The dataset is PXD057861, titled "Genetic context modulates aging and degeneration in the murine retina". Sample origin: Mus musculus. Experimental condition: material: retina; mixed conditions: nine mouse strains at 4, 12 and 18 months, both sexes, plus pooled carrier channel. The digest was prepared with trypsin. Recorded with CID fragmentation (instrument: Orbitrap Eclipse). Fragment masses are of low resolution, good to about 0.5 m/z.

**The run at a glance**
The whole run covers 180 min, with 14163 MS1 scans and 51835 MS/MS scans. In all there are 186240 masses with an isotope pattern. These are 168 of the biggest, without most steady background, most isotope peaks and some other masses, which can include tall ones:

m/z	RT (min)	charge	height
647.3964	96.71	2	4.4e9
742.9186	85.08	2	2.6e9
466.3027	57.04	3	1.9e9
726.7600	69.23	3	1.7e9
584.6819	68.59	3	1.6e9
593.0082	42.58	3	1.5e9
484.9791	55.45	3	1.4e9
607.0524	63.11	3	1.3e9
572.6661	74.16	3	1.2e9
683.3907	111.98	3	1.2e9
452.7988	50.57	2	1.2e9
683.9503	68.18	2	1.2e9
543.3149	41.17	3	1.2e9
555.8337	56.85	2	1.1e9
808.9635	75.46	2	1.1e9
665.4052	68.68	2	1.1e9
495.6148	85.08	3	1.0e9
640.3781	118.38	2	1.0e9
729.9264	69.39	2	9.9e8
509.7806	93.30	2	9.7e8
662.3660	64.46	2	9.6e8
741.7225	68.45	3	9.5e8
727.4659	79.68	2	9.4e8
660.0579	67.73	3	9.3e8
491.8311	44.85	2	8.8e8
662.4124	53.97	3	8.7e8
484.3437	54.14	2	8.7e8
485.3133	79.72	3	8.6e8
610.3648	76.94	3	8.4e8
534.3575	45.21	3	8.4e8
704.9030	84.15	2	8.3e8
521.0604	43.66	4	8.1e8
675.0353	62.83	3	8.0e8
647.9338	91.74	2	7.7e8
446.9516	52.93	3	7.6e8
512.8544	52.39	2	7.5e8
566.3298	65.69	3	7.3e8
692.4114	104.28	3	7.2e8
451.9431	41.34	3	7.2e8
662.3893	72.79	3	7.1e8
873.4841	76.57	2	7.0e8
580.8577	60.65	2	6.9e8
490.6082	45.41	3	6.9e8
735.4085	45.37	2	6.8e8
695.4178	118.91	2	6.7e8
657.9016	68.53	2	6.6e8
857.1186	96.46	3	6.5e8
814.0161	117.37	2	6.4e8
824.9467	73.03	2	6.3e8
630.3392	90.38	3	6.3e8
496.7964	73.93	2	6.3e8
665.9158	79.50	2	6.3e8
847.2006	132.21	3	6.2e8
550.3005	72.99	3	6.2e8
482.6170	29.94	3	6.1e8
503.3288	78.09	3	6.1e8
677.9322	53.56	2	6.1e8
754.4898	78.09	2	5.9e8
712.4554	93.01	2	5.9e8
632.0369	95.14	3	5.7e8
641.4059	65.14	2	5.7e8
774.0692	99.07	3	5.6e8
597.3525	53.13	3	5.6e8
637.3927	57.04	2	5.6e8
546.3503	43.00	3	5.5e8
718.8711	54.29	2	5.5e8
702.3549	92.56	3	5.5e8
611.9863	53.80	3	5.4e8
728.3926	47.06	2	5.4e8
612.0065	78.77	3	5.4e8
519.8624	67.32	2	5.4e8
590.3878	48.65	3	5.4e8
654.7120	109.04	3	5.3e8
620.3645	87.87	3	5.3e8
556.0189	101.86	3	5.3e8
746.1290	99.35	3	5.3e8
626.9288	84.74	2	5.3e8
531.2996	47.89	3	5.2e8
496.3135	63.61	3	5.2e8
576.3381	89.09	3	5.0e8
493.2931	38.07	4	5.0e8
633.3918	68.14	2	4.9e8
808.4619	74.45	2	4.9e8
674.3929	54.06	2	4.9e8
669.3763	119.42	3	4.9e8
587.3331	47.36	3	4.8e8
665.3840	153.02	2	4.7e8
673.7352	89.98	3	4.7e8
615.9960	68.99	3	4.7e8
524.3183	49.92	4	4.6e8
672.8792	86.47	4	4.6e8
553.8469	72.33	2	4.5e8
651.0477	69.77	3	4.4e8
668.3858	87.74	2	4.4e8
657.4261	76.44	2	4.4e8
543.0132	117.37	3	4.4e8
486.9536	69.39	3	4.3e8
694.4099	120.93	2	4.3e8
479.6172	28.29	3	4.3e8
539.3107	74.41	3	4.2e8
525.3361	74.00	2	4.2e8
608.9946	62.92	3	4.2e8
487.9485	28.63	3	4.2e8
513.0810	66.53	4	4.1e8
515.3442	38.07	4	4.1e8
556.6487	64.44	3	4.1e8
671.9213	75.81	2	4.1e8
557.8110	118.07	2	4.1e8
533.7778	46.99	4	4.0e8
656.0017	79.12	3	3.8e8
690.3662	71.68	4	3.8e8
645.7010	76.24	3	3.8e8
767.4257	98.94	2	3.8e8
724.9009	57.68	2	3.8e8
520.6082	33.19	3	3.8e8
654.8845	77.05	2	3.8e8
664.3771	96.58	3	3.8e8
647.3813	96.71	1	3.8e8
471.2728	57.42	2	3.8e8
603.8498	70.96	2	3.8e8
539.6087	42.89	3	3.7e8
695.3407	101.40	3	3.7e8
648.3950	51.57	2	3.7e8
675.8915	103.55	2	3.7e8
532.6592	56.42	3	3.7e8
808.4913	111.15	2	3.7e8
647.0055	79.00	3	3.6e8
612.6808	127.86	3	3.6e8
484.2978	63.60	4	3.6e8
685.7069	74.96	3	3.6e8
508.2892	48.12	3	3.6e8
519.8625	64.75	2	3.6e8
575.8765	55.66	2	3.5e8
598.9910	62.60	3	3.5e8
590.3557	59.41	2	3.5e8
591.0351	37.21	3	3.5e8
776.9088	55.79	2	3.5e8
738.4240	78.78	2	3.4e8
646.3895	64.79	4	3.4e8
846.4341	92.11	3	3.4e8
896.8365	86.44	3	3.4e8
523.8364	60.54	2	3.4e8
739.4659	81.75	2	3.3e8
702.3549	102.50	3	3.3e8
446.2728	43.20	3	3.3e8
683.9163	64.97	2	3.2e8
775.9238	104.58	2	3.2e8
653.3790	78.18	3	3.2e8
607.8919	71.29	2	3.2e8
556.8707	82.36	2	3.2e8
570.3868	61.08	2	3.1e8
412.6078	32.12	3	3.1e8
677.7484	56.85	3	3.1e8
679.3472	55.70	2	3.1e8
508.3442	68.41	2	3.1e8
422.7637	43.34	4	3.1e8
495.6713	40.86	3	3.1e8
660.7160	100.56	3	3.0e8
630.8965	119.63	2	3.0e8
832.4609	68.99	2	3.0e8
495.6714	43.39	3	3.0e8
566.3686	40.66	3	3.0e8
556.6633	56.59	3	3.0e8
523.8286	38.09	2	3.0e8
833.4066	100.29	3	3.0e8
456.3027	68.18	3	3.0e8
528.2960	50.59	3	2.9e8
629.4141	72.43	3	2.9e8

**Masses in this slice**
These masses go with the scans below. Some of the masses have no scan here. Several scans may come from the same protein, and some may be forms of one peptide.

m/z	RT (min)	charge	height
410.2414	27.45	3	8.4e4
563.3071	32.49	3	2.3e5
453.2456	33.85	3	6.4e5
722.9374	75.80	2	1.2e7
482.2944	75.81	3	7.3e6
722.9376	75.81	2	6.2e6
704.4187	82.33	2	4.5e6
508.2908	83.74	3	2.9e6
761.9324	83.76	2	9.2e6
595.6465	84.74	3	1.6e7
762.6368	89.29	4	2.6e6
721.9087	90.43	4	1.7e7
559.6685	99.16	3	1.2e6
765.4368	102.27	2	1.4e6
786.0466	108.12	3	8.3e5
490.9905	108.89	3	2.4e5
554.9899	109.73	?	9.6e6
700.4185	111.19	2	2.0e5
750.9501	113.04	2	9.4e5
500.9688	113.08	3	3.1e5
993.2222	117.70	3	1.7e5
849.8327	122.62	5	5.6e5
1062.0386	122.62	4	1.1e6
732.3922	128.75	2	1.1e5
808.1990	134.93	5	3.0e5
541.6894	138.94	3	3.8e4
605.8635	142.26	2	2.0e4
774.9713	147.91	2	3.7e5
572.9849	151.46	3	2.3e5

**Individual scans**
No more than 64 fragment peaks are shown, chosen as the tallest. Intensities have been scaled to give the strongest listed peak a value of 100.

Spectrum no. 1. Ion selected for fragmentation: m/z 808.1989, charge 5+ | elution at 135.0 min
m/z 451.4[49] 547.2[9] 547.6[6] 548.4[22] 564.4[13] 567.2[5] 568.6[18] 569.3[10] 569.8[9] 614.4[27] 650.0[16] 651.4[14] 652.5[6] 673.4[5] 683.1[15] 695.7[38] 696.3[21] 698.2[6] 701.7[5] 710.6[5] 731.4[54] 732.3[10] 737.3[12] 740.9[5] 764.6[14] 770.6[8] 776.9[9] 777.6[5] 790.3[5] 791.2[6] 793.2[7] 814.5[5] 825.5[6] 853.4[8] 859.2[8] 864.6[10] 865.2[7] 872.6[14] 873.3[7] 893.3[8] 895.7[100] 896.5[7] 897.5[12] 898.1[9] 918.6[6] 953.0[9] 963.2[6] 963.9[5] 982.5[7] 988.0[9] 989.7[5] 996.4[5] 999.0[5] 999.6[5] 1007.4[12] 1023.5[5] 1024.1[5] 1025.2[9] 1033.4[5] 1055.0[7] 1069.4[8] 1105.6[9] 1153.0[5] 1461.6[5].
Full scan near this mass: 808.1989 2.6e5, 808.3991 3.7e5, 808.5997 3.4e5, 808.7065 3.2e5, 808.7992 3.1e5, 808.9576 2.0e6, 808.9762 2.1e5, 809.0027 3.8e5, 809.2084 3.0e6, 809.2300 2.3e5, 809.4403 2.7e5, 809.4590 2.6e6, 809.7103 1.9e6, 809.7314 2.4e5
Peak labels: 451.4 = y1; 564.4 = y2; 651.4 = y3; 814.5 = y4; 872.6 = y13++; 988.0 = y15++; 764.6 = b4; 895.7 = b5; 614.4 = b8++; 1461.6 = b10; 731.4 = b10++; 982.5 = b15++; 652.5 = y3 iso1
Call: [TMTpro]-SSWVMTC[Carbamidomethyl]AYAPSGNFVAC[Carbamidomethyl]GGLDNIC[Carbamidomethyl]SIYSLK[TMTpro] [90%]
From: Guanine nucleotide-binding protein G(I)/G(S)/G(T) subunit beta-2 (Gnb2, P62880)

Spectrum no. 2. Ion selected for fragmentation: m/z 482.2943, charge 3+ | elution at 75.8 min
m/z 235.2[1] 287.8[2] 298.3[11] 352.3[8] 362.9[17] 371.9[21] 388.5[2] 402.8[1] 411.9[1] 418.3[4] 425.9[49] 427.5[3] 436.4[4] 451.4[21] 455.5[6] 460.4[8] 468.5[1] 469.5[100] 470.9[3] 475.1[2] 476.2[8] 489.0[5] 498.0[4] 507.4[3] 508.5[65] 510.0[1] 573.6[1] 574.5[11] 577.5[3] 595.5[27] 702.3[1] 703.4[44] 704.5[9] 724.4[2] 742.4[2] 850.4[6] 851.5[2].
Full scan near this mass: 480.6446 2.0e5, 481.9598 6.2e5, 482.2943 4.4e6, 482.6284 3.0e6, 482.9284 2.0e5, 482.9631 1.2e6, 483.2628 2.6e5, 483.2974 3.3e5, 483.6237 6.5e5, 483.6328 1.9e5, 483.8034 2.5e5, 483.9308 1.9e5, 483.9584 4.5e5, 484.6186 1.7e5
Peak labels: 451.4 = y1; 508.5 = y2; 595.5 = y3; 298.3 = y3++; 742.4 = y4; 371.9 = y4++; 436.4 = y5++; 574.5 = b3; 703.4 = b4; 352.3 = b4++; 850.4 = b5; 425.9 = b5++; 469.5 = b6++; 498.0 = b7++; 577.5 = y3-H2O; 362.9 = y4-H2O++; 460.4 = b6-H2O++; 489.0 = b7-H2O++; 704.5 = b4 iso1; 851.5 = b5 iso1
Call: [TMTpro]-GIVEFSGK[TMTpro] [99%]
From: Non-POU domain-containing octamer-binding protein (Nono, Q99K48)

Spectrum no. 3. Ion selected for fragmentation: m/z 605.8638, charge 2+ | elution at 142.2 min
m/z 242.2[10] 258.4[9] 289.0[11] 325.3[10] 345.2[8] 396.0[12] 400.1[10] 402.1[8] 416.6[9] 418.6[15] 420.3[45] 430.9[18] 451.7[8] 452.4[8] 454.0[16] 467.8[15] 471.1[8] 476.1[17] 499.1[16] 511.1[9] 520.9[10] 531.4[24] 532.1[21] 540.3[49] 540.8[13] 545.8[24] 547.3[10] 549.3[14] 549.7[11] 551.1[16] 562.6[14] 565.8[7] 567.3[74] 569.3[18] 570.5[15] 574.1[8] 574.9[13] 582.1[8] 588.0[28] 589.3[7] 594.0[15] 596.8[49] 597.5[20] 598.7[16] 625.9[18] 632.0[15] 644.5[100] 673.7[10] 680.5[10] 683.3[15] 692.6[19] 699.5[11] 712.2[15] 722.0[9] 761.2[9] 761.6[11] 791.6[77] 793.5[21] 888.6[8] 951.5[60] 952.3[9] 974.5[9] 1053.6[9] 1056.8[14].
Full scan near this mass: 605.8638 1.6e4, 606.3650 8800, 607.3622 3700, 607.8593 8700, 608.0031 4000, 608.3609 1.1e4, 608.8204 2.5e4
Peak labels: 420.3 = y3; 567.3 = y4; 680.5 = y5; 793.5 = y6; 531.4 = b2; 644.5 = b3; 791.6 = b4; 951.5 = b5; 242.2 = y2-H2O; 596.8 = precursor-H2O++
Call: [TMTpro]-ILIFC[Carbamidomethyl]QL [99%]
From: B-TFIID TATA-box binding protein associated factor 1 (Btaf1, E9QAE3)

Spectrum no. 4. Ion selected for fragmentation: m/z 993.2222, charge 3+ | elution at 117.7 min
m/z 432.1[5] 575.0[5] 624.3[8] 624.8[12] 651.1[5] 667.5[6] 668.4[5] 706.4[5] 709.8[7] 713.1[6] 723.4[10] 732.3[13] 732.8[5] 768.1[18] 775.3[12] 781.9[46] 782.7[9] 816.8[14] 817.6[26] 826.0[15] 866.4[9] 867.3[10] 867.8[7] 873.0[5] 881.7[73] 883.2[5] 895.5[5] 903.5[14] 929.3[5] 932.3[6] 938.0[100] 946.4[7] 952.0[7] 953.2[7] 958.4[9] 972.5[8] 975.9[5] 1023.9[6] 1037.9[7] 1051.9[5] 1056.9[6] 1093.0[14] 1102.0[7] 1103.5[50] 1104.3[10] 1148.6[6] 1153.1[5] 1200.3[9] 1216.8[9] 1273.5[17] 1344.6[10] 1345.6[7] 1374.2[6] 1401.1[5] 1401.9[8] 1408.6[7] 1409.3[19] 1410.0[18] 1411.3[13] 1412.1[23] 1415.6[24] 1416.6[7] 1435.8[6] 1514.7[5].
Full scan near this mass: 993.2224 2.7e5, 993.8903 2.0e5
Peak labels: 432.1 = y3; 775.3 = y6; 903.5 = y7; 1103.5 = y9; 1344.6 = y11; 1415.6 = y12; 1514.7 = y13; 1148.6 = b5; 575.0 = b5++; 624.8 = b6++; 732.3 = b8++; 781.9 = b9++; 817.6 = b10++; 881.7 = b11++; 938.0 = b12++; 1037.9 = b14++; 1102.0 = b15++; 1273.5 = b18++; 1093.0 = b15-H2O++; 1200.3 = b17-H2O++; 1435.8 = a8; 866.4 = b2 or y15++; 1104.3 = y9 iso1; 1345.6 = y11 iso1; 1416.6 = y12 iso1
Call: [TMTpro]-EK[TMTpro]PGQVSEVAQLISQTLEQER [99%]
From: Neurabin-1 (Ppp1r9a, H3BJD6)

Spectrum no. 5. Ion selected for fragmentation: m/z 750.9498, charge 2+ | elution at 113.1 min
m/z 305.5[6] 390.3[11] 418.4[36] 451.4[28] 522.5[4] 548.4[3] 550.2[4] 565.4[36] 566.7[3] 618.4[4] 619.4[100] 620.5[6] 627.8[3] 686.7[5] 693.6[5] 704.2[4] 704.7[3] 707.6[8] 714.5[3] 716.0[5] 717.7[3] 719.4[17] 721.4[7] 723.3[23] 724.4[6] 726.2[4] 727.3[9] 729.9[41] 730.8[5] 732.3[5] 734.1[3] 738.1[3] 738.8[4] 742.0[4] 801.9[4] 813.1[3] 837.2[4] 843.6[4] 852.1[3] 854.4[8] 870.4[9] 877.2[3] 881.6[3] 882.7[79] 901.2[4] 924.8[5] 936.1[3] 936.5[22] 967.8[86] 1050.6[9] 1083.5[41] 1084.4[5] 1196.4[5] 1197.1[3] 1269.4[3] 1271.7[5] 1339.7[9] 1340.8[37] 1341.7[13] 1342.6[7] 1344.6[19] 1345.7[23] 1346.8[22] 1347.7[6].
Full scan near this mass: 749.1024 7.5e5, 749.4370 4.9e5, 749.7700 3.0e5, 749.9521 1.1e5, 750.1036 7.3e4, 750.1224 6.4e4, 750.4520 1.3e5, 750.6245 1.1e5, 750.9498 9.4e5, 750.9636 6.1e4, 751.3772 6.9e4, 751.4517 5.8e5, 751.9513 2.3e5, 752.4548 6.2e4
Peak labels: 451.4 = y1; 522.5 = y2; 619.4 = y3; 936.5 = y5; 1083.5 = y6; 418.4 = b1; 565.4 = b2; 882.7 = b4; 1050.6 = b6; 390.3 = a1; 723.3 = a3; 742.0 = precursor-H2O++; 620.5 = y3 iso1; 1084.4 = y6 iso1
Call: [TMTpro]-LFWMPAK[TMTpro] [90%]
From: Sodium-driven chloride bicarbonate exchanger (Slc4a10, Q5DTL9)

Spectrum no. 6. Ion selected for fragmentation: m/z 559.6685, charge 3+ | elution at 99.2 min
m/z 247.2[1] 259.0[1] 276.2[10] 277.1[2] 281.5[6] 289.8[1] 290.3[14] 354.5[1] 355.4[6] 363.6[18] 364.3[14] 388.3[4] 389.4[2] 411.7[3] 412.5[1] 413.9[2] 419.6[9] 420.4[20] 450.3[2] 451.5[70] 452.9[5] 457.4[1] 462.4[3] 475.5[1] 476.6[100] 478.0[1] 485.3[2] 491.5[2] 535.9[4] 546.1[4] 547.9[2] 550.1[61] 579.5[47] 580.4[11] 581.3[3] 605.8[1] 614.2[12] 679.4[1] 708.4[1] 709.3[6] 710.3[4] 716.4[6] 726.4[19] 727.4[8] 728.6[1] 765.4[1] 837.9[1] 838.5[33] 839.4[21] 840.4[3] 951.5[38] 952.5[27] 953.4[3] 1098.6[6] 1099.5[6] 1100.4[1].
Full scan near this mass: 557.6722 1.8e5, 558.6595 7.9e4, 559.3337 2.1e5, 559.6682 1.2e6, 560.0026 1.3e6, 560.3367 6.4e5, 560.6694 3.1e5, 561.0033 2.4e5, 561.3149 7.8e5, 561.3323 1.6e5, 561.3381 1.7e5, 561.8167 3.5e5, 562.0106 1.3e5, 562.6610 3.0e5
Peak labels: 451.5 = y1; 579.5 = y2; 290.3 = y2++; 726.4 = y3; 363.6 = y3++; 420.4 = y4++; 838.5 = b4; 419.6 = b4++; 951.5 = b5; 476.6 = b5++; 1098.6 = b6; 550.1 = b6++; 580.4 = y2 iso1; 727.4 = y3 iso1; 952.5 = b5 iso1
Call: [TMTpro]-QIYEIFQK[TMTpro] [99%]
From: Eukaryotic initiation factor 4A-II (Eif4a2, P10630)

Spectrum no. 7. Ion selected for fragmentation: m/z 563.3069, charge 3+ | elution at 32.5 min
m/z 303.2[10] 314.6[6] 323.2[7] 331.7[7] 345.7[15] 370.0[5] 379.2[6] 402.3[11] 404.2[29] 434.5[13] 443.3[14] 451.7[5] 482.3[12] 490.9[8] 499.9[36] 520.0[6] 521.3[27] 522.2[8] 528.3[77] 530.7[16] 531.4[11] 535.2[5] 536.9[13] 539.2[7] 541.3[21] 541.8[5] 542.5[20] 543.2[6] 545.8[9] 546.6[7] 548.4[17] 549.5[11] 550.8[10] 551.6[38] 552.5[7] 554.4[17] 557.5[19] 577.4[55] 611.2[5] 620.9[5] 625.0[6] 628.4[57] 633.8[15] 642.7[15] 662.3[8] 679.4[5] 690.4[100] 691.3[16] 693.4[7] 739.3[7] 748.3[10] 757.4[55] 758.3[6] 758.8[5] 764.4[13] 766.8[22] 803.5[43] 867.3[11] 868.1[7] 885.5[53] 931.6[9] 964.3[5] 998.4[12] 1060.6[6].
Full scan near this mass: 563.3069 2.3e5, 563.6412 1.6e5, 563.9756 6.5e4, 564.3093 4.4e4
Peak labels: 303.2 = y2; 404.2 = y3; 541.3 = y4; 628.4 = y5; 379.2 = y6++; 885.5 = y7; 443.3 = y7++; 998.4 = y8; 499.9 = y8++; 577.4 = b3; 690.4 = b4; 803.5 = b5; 402.3 = b5++; 931.6 = b6; 1060.6 = b7; 530.7 = b7++; 642.7 = b9++; 693.4 = b10++; 757.4 = y6 or b11++; 557.5 = precursor-H2O+++; 691.3 = b4 iso1
Call: [TMTpro]-SQGIIQESHTQR [99%]
From: Nesprin-1 (Syne1, Q6ZWR6)

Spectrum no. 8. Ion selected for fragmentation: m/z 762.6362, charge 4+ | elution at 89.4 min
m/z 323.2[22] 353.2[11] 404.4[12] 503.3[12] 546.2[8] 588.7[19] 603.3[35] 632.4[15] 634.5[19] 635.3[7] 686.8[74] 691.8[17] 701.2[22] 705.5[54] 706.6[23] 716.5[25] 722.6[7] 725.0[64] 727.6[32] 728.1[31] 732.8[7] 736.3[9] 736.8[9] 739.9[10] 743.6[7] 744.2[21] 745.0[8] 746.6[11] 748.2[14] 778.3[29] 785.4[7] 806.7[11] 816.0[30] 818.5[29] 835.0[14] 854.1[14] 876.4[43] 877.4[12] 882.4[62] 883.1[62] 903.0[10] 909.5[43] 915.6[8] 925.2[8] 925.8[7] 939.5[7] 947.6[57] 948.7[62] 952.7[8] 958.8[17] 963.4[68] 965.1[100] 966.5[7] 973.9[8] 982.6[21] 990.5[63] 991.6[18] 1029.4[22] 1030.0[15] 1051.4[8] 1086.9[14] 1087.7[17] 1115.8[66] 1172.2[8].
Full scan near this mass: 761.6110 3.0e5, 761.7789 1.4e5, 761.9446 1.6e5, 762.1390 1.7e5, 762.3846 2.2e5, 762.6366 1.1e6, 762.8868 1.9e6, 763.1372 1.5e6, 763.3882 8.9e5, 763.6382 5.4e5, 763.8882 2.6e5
Peak labels: nothing assigned
Call: unknown

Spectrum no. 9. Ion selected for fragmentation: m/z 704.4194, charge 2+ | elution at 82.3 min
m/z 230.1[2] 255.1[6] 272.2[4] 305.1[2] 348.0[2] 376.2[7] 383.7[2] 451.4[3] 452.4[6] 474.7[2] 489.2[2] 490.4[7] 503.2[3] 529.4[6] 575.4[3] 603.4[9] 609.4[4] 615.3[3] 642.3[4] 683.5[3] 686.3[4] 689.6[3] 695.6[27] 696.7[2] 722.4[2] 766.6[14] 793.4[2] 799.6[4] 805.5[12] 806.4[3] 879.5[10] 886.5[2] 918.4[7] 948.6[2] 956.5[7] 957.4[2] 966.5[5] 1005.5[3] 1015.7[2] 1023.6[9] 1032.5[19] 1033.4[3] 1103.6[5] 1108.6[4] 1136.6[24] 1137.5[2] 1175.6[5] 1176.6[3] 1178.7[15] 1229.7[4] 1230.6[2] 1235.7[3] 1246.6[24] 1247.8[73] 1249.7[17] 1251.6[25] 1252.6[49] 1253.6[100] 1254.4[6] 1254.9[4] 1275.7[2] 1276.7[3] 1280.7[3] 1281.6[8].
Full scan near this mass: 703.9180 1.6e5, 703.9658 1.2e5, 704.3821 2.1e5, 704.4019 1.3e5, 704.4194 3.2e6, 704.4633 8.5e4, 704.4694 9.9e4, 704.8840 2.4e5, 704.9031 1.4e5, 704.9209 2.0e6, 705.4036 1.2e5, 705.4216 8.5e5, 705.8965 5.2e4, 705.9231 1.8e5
Peak labels: 272.2 = y2; 529.4 = y5; 642.3 = y6; 805.5 = y7; 918.4 = y8; 1032.5 = y9; 376.2 = b1; 490.4 = b2; 603.4 = b3; 766.6 = b4; 879.5 = b5; 966.5 = b6; 1023.6 = b7; 1136.6 = b8; 255.1 = y2-NH3; 948.6 = b6-H2O; 1005.5 = b7-H2O; 575.4 = a3; 695.6 = precursor-H2O++; 806.4 = y7 iso1; 1033.4 = y9 iso1; 1137.5 = b8 iso1
Call: [TMTpro]-ANLYISGLPR [99%]
From: ELAV-like protein 1 (Elavl1, P70372)

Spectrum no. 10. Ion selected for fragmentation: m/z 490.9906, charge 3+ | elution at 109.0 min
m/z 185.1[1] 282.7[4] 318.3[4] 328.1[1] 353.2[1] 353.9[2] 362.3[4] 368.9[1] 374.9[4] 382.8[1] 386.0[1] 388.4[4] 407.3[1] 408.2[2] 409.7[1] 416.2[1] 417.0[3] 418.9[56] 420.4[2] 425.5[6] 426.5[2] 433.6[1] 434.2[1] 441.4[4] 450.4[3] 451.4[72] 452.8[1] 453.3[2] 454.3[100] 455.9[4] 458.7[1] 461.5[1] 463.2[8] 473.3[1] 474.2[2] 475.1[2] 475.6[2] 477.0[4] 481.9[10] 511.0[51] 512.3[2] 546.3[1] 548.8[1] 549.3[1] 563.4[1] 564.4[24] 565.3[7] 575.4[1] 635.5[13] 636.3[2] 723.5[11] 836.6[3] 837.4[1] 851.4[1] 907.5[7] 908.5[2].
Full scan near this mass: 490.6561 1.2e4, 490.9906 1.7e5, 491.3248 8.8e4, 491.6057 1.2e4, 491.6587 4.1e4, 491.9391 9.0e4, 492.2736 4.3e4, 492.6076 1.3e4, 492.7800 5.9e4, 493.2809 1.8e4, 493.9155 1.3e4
Peak labels: 451.4 = y1; 564.4 = y2; 282.7 = y2++; 635.5 = y3; 318.3 = y3++; 374.9 = y4++; 481.9 = y6++; 362.3 = b1; 723.5 = b4; 836.6 = b5; 418.9 = b5++; 907.5 = b6; 454.3 = b6++; 511.0 = b7++; 565.3 = y2 iso1; 636.3 = y3 iso1; 837.4 = b5 iso1; 908.5 = b6 iso1
Call: [TMTpro]-GFTLIALK[TMTpro] [99%]
From: Spondin-1 (Spon1, Q8VCC9)

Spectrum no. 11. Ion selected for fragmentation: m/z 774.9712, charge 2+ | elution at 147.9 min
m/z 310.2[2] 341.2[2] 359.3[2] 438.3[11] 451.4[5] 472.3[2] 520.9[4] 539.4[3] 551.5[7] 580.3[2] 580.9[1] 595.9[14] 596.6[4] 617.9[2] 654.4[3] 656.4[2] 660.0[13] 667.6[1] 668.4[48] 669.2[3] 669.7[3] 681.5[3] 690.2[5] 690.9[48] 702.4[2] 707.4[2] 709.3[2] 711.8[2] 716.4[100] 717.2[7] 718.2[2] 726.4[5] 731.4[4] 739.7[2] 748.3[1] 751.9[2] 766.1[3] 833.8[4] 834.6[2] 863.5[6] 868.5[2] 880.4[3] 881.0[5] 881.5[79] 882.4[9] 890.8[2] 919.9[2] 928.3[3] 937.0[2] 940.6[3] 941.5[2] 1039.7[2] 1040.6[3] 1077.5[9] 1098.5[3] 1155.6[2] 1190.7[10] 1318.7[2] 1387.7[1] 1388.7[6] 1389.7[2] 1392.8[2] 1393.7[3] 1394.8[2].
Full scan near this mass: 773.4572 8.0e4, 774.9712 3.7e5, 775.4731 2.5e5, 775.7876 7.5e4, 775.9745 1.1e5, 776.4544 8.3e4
Peak labels: 359.3 = y3; 472.3 = y4; 668.4 = y6; 681.5 = b4; 881.5 = b6; 1077.5 = b8; 1190.7 = b9; 1318.7 = b10; 863.5 = b6-H2O; 766.1 = precursor-H2O++; 882.4 = b6 iso1
Call: [TMTpro]-TGAFSIPVIQIV [85%]
From: ATP-dependent RNA helicase DDX1 (Ddx1, Q91VR5)

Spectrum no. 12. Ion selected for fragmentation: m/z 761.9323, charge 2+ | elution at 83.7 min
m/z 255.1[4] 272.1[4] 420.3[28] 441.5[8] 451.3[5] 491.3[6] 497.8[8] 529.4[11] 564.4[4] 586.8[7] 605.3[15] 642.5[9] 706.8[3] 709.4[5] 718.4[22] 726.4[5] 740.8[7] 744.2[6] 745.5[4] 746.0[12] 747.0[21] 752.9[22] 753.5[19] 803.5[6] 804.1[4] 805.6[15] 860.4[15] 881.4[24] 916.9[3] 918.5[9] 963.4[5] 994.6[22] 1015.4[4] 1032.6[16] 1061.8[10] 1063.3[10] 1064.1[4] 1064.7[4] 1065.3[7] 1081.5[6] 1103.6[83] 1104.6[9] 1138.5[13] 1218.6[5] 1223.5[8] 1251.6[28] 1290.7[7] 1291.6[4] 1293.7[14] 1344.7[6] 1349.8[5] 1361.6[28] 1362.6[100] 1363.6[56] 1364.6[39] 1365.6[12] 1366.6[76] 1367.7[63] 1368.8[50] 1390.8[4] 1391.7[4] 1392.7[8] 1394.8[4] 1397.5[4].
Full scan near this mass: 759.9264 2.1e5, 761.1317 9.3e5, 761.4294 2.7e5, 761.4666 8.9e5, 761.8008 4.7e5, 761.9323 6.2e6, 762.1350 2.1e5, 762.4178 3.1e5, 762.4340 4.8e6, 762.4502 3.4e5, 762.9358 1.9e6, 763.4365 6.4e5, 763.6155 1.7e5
Relative to scan 9, this peptide measures about 115.03 Da heavier. The peaks in common include that scan's y2, y5, y6, y7, y8 and y9. Moved by the same mass: that scan's b1 to 491.3 (b2 here), b2 to 605.3 (b3 here), b3 to 718.4 (b4 here), b4 to 881.4 (b5 here), b5 to 994.6 (b6 here).
Peak labels: 272.1 = y2; 529.4 = y5; 642.5 = y6; 805.6 = y7; 918.5 = y8; 1032.6 = y9; 1103.6 = y10; 420.3 = b1; 491.3 = b2; 605.3 = b3; 718.4 = b4; 881.4 = b5; 994.6 = b6; 1081.5 = b7; 1138.5 = b8; 1251.6 = b9; 255.1 = y2-NH3; 1064.7 = b7-NH3; 752.9 = precursor-H2O++; 1104.6 = y10 iso1
Call: [TMTpro]-DANLYISGLPR [99%]
From: ELAV-like protein 1 (Elavl1, P70372)

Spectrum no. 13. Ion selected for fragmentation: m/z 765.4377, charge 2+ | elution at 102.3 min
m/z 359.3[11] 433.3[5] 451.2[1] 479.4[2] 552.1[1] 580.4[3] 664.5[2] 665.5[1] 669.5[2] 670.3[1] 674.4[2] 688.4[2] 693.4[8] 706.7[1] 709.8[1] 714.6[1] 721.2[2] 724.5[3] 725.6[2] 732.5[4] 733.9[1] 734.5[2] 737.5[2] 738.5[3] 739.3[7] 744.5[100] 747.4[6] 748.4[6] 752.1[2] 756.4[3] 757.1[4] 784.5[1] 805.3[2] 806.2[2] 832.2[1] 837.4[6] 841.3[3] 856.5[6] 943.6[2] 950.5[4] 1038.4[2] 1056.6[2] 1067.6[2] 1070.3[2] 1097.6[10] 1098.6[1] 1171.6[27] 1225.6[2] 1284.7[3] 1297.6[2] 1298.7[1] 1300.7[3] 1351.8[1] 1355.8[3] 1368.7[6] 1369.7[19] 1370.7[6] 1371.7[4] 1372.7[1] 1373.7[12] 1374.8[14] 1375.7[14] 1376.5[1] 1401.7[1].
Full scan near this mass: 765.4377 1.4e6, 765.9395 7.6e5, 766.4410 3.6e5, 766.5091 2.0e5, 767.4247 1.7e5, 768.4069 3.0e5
Peak labels: 359.3 = y3; 674.4 = y6; 837.4 = y7; 950.5 = y8; 1097.6 = y9; 433.3 = b1; 580.4 = b2; 693.4 = b3; 856.5 = b4; 943.6 = b5; 1056.6 = b6; 1171.6 = b7; 1284.7 = b8; 1355.8 = b9; 756.4 = precursor-H2O++; 1098.6 = y9 iso1
Call: [TMTpro]-QFIYSLDLAR [99%]
From: GDP-L-fucose synthase (Gfus, P23591)

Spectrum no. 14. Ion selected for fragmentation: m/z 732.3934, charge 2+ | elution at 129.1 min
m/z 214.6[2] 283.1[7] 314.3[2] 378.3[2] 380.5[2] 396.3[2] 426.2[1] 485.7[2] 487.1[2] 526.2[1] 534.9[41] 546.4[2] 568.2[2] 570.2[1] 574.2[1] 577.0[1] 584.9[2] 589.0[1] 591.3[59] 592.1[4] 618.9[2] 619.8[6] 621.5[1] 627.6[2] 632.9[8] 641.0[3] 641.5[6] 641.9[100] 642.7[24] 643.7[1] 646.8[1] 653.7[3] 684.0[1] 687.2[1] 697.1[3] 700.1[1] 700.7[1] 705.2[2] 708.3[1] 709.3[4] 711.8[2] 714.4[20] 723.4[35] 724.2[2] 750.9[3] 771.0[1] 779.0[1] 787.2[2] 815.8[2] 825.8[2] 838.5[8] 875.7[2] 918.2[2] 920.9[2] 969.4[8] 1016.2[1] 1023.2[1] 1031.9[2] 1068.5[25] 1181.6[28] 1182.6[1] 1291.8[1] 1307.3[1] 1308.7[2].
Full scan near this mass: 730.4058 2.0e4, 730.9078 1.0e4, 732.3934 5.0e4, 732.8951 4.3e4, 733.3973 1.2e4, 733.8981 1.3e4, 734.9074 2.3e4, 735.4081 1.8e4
Peak labels: 283.1 = y2; 546.4 = b2; 709.3 = b3; 838.5 = b4; 969.4 = b5; 1068.5 = b6; 1181.6 = b7; 378.3 = y3-H2O; 723.4 = precursor-H2O++; 1182.6 = b7 iso1
Call: [TMTpro]-QLYEMVLTY [99%]
From: Tripeptidyl-peptidase 2 (Tpp2, Q64514)

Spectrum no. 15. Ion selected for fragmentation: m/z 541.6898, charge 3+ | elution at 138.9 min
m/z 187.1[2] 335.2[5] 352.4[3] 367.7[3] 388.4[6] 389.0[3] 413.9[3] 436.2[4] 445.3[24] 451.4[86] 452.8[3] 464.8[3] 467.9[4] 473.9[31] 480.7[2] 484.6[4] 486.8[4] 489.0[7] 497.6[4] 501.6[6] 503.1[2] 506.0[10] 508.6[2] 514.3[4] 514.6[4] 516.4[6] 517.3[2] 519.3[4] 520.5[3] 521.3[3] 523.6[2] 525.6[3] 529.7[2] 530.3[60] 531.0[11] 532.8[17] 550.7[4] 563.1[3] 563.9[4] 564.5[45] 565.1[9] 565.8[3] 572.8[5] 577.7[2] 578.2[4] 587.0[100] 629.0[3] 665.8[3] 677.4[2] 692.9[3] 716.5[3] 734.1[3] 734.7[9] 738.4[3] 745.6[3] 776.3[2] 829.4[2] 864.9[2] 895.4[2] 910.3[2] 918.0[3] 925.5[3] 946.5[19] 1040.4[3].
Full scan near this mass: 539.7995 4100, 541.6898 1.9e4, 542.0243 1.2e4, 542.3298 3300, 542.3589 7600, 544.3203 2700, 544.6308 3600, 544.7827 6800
Peak labels: 451.4 = y1; 564.5 = y2; 677.4 = y3; 734.7 = y4; 445.3 = b5++; 946.5 = b6; 473.9 = b6++; 530.3 = b7++; 587.0 = b8++
Call: [TMTpro]-MLNLLGILK[TMTpro] [99%]
From: Intraflagellar transport protein 81 homolog (Ift81, O35594)

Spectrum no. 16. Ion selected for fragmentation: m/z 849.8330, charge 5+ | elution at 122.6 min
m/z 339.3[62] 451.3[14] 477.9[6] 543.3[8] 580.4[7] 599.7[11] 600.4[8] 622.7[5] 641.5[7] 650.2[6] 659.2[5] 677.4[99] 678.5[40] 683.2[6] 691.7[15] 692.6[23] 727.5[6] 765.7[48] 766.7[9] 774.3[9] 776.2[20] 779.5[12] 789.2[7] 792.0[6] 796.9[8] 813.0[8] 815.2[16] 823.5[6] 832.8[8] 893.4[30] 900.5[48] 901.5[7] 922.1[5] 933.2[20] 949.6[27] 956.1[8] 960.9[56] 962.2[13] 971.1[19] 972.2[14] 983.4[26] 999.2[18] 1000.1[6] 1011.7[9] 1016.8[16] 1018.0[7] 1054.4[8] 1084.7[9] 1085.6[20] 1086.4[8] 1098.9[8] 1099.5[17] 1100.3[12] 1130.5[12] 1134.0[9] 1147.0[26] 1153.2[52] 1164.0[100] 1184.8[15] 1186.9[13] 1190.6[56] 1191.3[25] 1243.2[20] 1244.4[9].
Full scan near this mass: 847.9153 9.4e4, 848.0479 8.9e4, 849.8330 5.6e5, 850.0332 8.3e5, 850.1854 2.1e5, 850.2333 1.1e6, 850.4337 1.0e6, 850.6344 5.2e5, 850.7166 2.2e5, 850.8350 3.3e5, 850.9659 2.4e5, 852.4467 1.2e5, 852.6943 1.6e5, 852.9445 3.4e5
Peak labels: 451.3 = y1; 580.4 = y2; 677.4 = y3; 339.3 = y3++; 960.9 = y14++; 900.5 = y21+++; 1016.8 = y24+++; 1054.4 = y25+++; 1085.6 = b7; 999.2 = b15++; 1099.5 = b17++; 1164.0 = b18++; 678.5 = y3 iso1; 1086.4 = b7 iso1
Call: [TMTpro]-C[Carbamidomethyl]SEGSFLLTTFPRPVTVEPMDQLDDEEGLPEK[TMTpro] [90%]
From: Non-POU domain-containing octamer-binding protein (Nono, Q99K48)

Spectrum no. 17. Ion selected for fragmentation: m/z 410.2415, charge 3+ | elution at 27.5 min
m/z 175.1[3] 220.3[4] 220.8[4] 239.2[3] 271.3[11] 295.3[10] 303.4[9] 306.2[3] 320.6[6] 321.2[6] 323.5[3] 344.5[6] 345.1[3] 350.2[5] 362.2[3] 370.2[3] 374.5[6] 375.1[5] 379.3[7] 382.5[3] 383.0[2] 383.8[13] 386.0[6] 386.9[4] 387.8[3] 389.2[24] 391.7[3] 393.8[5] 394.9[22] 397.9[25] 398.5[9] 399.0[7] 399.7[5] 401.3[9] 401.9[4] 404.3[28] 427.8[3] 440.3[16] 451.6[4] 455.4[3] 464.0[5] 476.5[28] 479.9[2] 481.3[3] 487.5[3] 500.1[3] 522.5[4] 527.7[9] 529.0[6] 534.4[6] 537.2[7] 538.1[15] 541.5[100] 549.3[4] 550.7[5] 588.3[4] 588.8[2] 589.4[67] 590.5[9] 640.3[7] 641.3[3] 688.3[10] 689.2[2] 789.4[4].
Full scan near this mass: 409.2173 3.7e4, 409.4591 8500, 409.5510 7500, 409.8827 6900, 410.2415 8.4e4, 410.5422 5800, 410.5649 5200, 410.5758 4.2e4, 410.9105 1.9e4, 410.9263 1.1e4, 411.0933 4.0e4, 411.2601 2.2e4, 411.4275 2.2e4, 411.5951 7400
Peak labels: 175.1 = y1; 303.4 = y2; 440.3 = y3; 541.5 = y4; 271.3 = y4++; 640.3 = y5; 362.2 = b1; 476.5 = b2; 589.4 = b3; 295.3 = b3++; 688.3 = b4; 789.4 = b5; 527.7 = b7++; 404.3 = precursor-H2O+++; 590.5 = b3 iso1; 641.3 = y5 iso1; 689.2 = b4 iso1
Call: [TMTpro]-GNLVTHQR [99%]
From: Zinc finger protein 32 (Znf32, Q80V23)

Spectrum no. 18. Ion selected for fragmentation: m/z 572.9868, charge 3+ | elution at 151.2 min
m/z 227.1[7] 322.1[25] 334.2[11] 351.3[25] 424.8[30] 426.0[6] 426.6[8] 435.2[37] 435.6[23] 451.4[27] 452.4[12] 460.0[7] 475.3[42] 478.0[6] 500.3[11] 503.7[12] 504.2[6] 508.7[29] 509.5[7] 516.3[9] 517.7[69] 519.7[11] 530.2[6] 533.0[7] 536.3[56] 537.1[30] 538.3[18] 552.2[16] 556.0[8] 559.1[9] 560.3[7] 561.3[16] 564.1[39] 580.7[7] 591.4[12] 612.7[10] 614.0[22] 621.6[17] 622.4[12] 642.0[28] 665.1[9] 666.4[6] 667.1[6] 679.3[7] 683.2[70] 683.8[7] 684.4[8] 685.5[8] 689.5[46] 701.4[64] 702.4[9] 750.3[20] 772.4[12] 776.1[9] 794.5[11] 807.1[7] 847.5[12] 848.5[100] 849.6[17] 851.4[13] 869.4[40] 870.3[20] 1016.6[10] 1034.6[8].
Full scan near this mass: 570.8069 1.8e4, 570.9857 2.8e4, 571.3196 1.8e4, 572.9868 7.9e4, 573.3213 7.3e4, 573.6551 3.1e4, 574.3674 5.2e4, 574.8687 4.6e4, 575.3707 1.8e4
Peak labels: 322.1 = y2; 536.3 = y4; 683.2 = y5; 869.4 = y6; 435.6 = y6++; 1016.6 = y7; 508.7 = y7++; 475.3 = b2; 701.4 = b4; 351.3 = b4++; 848.5 = b5; 424.8 = b5++; 1034.6 = b6; 517.7 = b6++; 591.4 = b7++; 642.0 = b8++; 772.4 = b10++; 851.4 = y6-H2O; 689.5 = b9-H2O++; 334.2 = a1; 702.4 = b4 iso1; 849.6 = b5 iso1; 870.3 = y6 iso1
Call: [TMTpro]-GIPEFWFTIFR [99%]
From: Nucleosome assembly protein 1-like 4 (Nap1l4, Q78ZA7)

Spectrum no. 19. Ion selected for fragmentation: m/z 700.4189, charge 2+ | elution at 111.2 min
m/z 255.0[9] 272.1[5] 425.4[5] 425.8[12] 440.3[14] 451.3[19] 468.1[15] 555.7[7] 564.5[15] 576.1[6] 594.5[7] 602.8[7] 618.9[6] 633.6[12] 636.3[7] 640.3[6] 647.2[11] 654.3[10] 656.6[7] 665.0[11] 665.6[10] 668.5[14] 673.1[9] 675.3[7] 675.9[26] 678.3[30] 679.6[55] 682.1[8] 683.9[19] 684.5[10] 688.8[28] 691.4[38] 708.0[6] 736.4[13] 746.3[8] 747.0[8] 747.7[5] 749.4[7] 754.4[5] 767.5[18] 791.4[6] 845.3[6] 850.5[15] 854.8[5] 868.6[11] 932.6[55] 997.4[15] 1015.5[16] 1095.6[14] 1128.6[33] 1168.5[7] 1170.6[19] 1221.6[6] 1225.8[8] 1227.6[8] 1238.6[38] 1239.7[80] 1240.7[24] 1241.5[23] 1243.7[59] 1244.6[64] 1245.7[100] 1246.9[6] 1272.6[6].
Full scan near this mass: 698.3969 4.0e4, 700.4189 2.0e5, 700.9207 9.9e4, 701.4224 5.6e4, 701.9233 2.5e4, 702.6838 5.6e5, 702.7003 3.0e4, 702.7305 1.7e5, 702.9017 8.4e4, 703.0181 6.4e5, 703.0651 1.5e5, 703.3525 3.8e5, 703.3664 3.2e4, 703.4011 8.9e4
Peak labels: 272.1 = y2; 746.3 = y6; 845.3 = y7; 932.6 = y8; 468.1 = b1; 654.3 = b3; 767.5 = b4; 868.6 = b5; 1015.5 = b6; 1128.6 = b7; 1225.8 = b8; 255.0 = y2-NH3; 636.3 = b3-H2O; 749.4 = b4-H2O; 850.5 = b5-H2O; 997.4 = b6-H2O; 440.3 = a1; 691.4 = precursor-H2O++
Call: [TMTpro]-YSVLTFLPR [99%]
From: Phospholipid-transporting ATPase IB (Atp8a2, P98200)

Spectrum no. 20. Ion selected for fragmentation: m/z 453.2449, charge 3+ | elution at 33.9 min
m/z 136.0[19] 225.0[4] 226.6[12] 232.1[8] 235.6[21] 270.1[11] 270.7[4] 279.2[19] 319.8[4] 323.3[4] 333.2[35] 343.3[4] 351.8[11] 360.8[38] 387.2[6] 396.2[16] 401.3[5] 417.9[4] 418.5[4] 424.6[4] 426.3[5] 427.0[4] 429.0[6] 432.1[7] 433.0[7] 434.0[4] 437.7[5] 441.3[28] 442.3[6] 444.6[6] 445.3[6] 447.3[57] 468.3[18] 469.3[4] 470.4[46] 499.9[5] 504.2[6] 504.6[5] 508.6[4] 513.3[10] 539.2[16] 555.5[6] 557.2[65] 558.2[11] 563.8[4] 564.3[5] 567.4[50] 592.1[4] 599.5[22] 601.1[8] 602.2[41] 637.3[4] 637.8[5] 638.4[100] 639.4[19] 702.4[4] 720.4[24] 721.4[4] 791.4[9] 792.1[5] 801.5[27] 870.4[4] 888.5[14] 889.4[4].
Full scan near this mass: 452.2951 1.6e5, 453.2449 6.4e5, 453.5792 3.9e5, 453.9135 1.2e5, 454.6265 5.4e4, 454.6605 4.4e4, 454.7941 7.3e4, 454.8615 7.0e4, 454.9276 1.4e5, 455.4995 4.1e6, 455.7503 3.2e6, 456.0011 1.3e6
Peak labels: 232.1 = y2; 333.2 = y3; 470.4 = y4; 235.6 = y4++; 557.2 = y5; 279.2 = y5++; 720.4 = y6; 360.8 = y6++; 791.4 = y7; 396.2 = y7++; 468.3 = b1; 567.4 = b2; 638.4 = b3; 801.5 = b4; 401.3 = b4++; 888.5 = b5; 513.3 = b6++; 563.8 = b7++; 226.6 = y4-H2O++; 270.1 = y5-H2O++; 702.4 = y6-H2O; 351.8 = y6-H2O++; 870.4 = b5-H2O; 447.3 = precursor-H2O+++; 136.0 = Y immonium; 469.3 = b1 iso1; 558.2 = y5 iso1; 639.4 = b3 iso1; 721.4 = y6 iso1; 889.4 = b5 iso1
Call: [TMTpro]-YVAYSHTGR [99%]
From: Endoplasmic reticulum-Golgi intermediate compartment protein 1 (Ergic1, Q9DC16)

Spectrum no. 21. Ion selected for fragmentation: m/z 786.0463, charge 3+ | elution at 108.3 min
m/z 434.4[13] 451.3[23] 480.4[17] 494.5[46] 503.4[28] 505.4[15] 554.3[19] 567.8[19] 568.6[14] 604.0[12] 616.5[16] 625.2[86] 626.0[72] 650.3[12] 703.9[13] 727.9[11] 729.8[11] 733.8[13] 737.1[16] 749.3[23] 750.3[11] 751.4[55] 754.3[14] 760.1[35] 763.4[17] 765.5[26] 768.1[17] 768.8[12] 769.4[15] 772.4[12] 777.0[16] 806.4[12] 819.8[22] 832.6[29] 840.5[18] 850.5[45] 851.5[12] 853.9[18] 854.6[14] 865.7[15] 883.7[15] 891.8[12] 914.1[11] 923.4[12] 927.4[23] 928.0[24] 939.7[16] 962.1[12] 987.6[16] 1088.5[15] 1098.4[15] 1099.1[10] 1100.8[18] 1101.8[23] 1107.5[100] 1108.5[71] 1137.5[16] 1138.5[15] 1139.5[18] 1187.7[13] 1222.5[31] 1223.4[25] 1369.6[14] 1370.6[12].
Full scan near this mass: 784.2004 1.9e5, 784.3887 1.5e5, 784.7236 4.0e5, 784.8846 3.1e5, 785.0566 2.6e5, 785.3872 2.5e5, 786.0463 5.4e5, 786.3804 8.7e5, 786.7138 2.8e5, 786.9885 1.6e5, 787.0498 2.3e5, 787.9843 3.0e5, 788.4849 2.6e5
Peak labels: 503.4 = y4; 650.3 = y5; 763.4 = y6; 923.4 = y7; 1107.5 = y9; 554.3 = y9++; 1222.5 = y10; 1369.6 = y11; 754.3 = y12++; 962.1 = y16++; 434.4 = b1; 505.4 = b2; 749.3 = b4; 850.5 = b5; 987.6 = b6; 494.5 = b6++; 567.8 = b7++; 625.2 = b8++; 853.9 = b12++; 927.4 = b13++; 616.5 = b8-H2O++; 750.3 = b4 iso1; 851.5 = b5 iso1; 1108.5 = y9 iso1; 1223.4 = y10 iso1; 1370.6 = y11 iso1
Call: [TMTpro]-EAPFTHFDPSC[Carbamidomethyl]LFPAC[Carbamidomethyl]R [99%]
From: Carbonic anhydrase 3 (Ca3, P16015)

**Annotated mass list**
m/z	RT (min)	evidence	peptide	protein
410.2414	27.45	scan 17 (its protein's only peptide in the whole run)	[TMTpro]-GNLVTHQR	Znf32 (rests on one peptide)
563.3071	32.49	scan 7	[TMTpro]-SQGIIQESHTQR	Syne1
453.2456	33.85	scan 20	[TMTpro]-YVAYSHTGR	Ergic1
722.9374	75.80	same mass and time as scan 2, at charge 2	[TMTpro]-GIVEFSGK[TMTpro]	Nono
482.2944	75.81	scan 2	[TMTpro]-GIVEFSGK[TMTpro]	Nono
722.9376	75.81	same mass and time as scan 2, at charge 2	[TMTpro]-GIVEFSGK[TMTpro]	Nono
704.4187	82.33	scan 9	[TMTpro]-ANLYISGLPR	Elavl1
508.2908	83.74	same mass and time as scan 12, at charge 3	[TMTpro]-DANLYISGLPR	Elavl1
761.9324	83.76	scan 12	[TMTpro]-DANLYISGLPR	Elavl1
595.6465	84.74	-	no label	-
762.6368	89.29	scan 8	no label	-
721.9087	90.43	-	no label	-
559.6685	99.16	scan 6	[TMTpro]-QIYEIFQK[TMTpro]	Eif4a2
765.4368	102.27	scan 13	[TMTpro]-QFIYSLDLAR	Gfus
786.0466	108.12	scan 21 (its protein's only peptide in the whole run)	[TMTpro]-EAPFTHFDPSC[Carbamidomethyl]LFPAC[Carbamidomethyl]R	Ca3 (rests on one peptide)
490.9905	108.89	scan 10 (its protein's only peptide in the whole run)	[TMTpro]-GFTLIALK[TMTpro]	Spon1 (rests on one peptide)
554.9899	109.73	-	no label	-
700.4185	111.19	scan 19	[TMTpro]-YSVLTFLPR	Atp8a2
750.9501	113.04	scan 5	[TMTpro]-LFWMPAK[TMTpro]	Slc4a10
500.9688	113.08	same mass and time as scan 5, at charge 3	[TMTpro]-LFWMPAK[TMTpro]	Slc4a10
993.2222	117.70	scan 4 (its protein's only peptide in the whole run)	[TMTpro]-EK[TMTpro]PGQVSEVAQLISQTLEQER	Ppp1r9a (rests on one peptide)
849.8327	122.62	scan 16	[TMTpro]-C[Carbamidomethyl]SEGSFLLTTFPRPVTVEPMDQLDDEEGLPEK[TMTpro]	Nono
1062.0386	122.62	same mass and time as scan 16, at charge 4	[TMTpro]-C[Carbamidomethyl]SEGSFLLTTFPRPVTVEPMDQLDDEEGLPEK[TMTpro]	Nono
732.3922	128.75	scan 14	[TMTpro]-QLYEMVLTY	Tpp2
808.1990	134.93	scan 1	[TMTpro]-SSWVMTC[Carbamidomethyl]AYAPSGNFVAC[Carbamidomethyl]GGLDNIC[Carbamidomethyl]SIYSLK[TMTpro]	Gnb2
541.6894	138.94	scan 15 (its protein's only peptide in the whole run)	[TMTpro]-MLNLLGILK[TMTpro]	Ift81 (rests on one peptide)
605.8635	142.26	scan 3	[TMTpro]-ILIFC[Carbamidomethyl]QL	Btaf1
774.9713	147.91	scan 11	[TMTpro]-TGAFSIPVIQIV	Ddx1
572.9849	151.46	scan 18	[TMTpro]-GIPEFWFTIFR	Nap1l4

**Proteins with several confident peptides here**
- Scans 2 and 16: 2 peptides of Non-POU domain-containing octamer-binding protein (Nono, Q99K48). These scans cover residues 193-200 and 210-241 of its 473 residues.
- Scans 9 and 12: 2 peptides of ELAV-like protein 1 (Elavl1, P70372). These scans cover residues 105-115 of its 326 residues.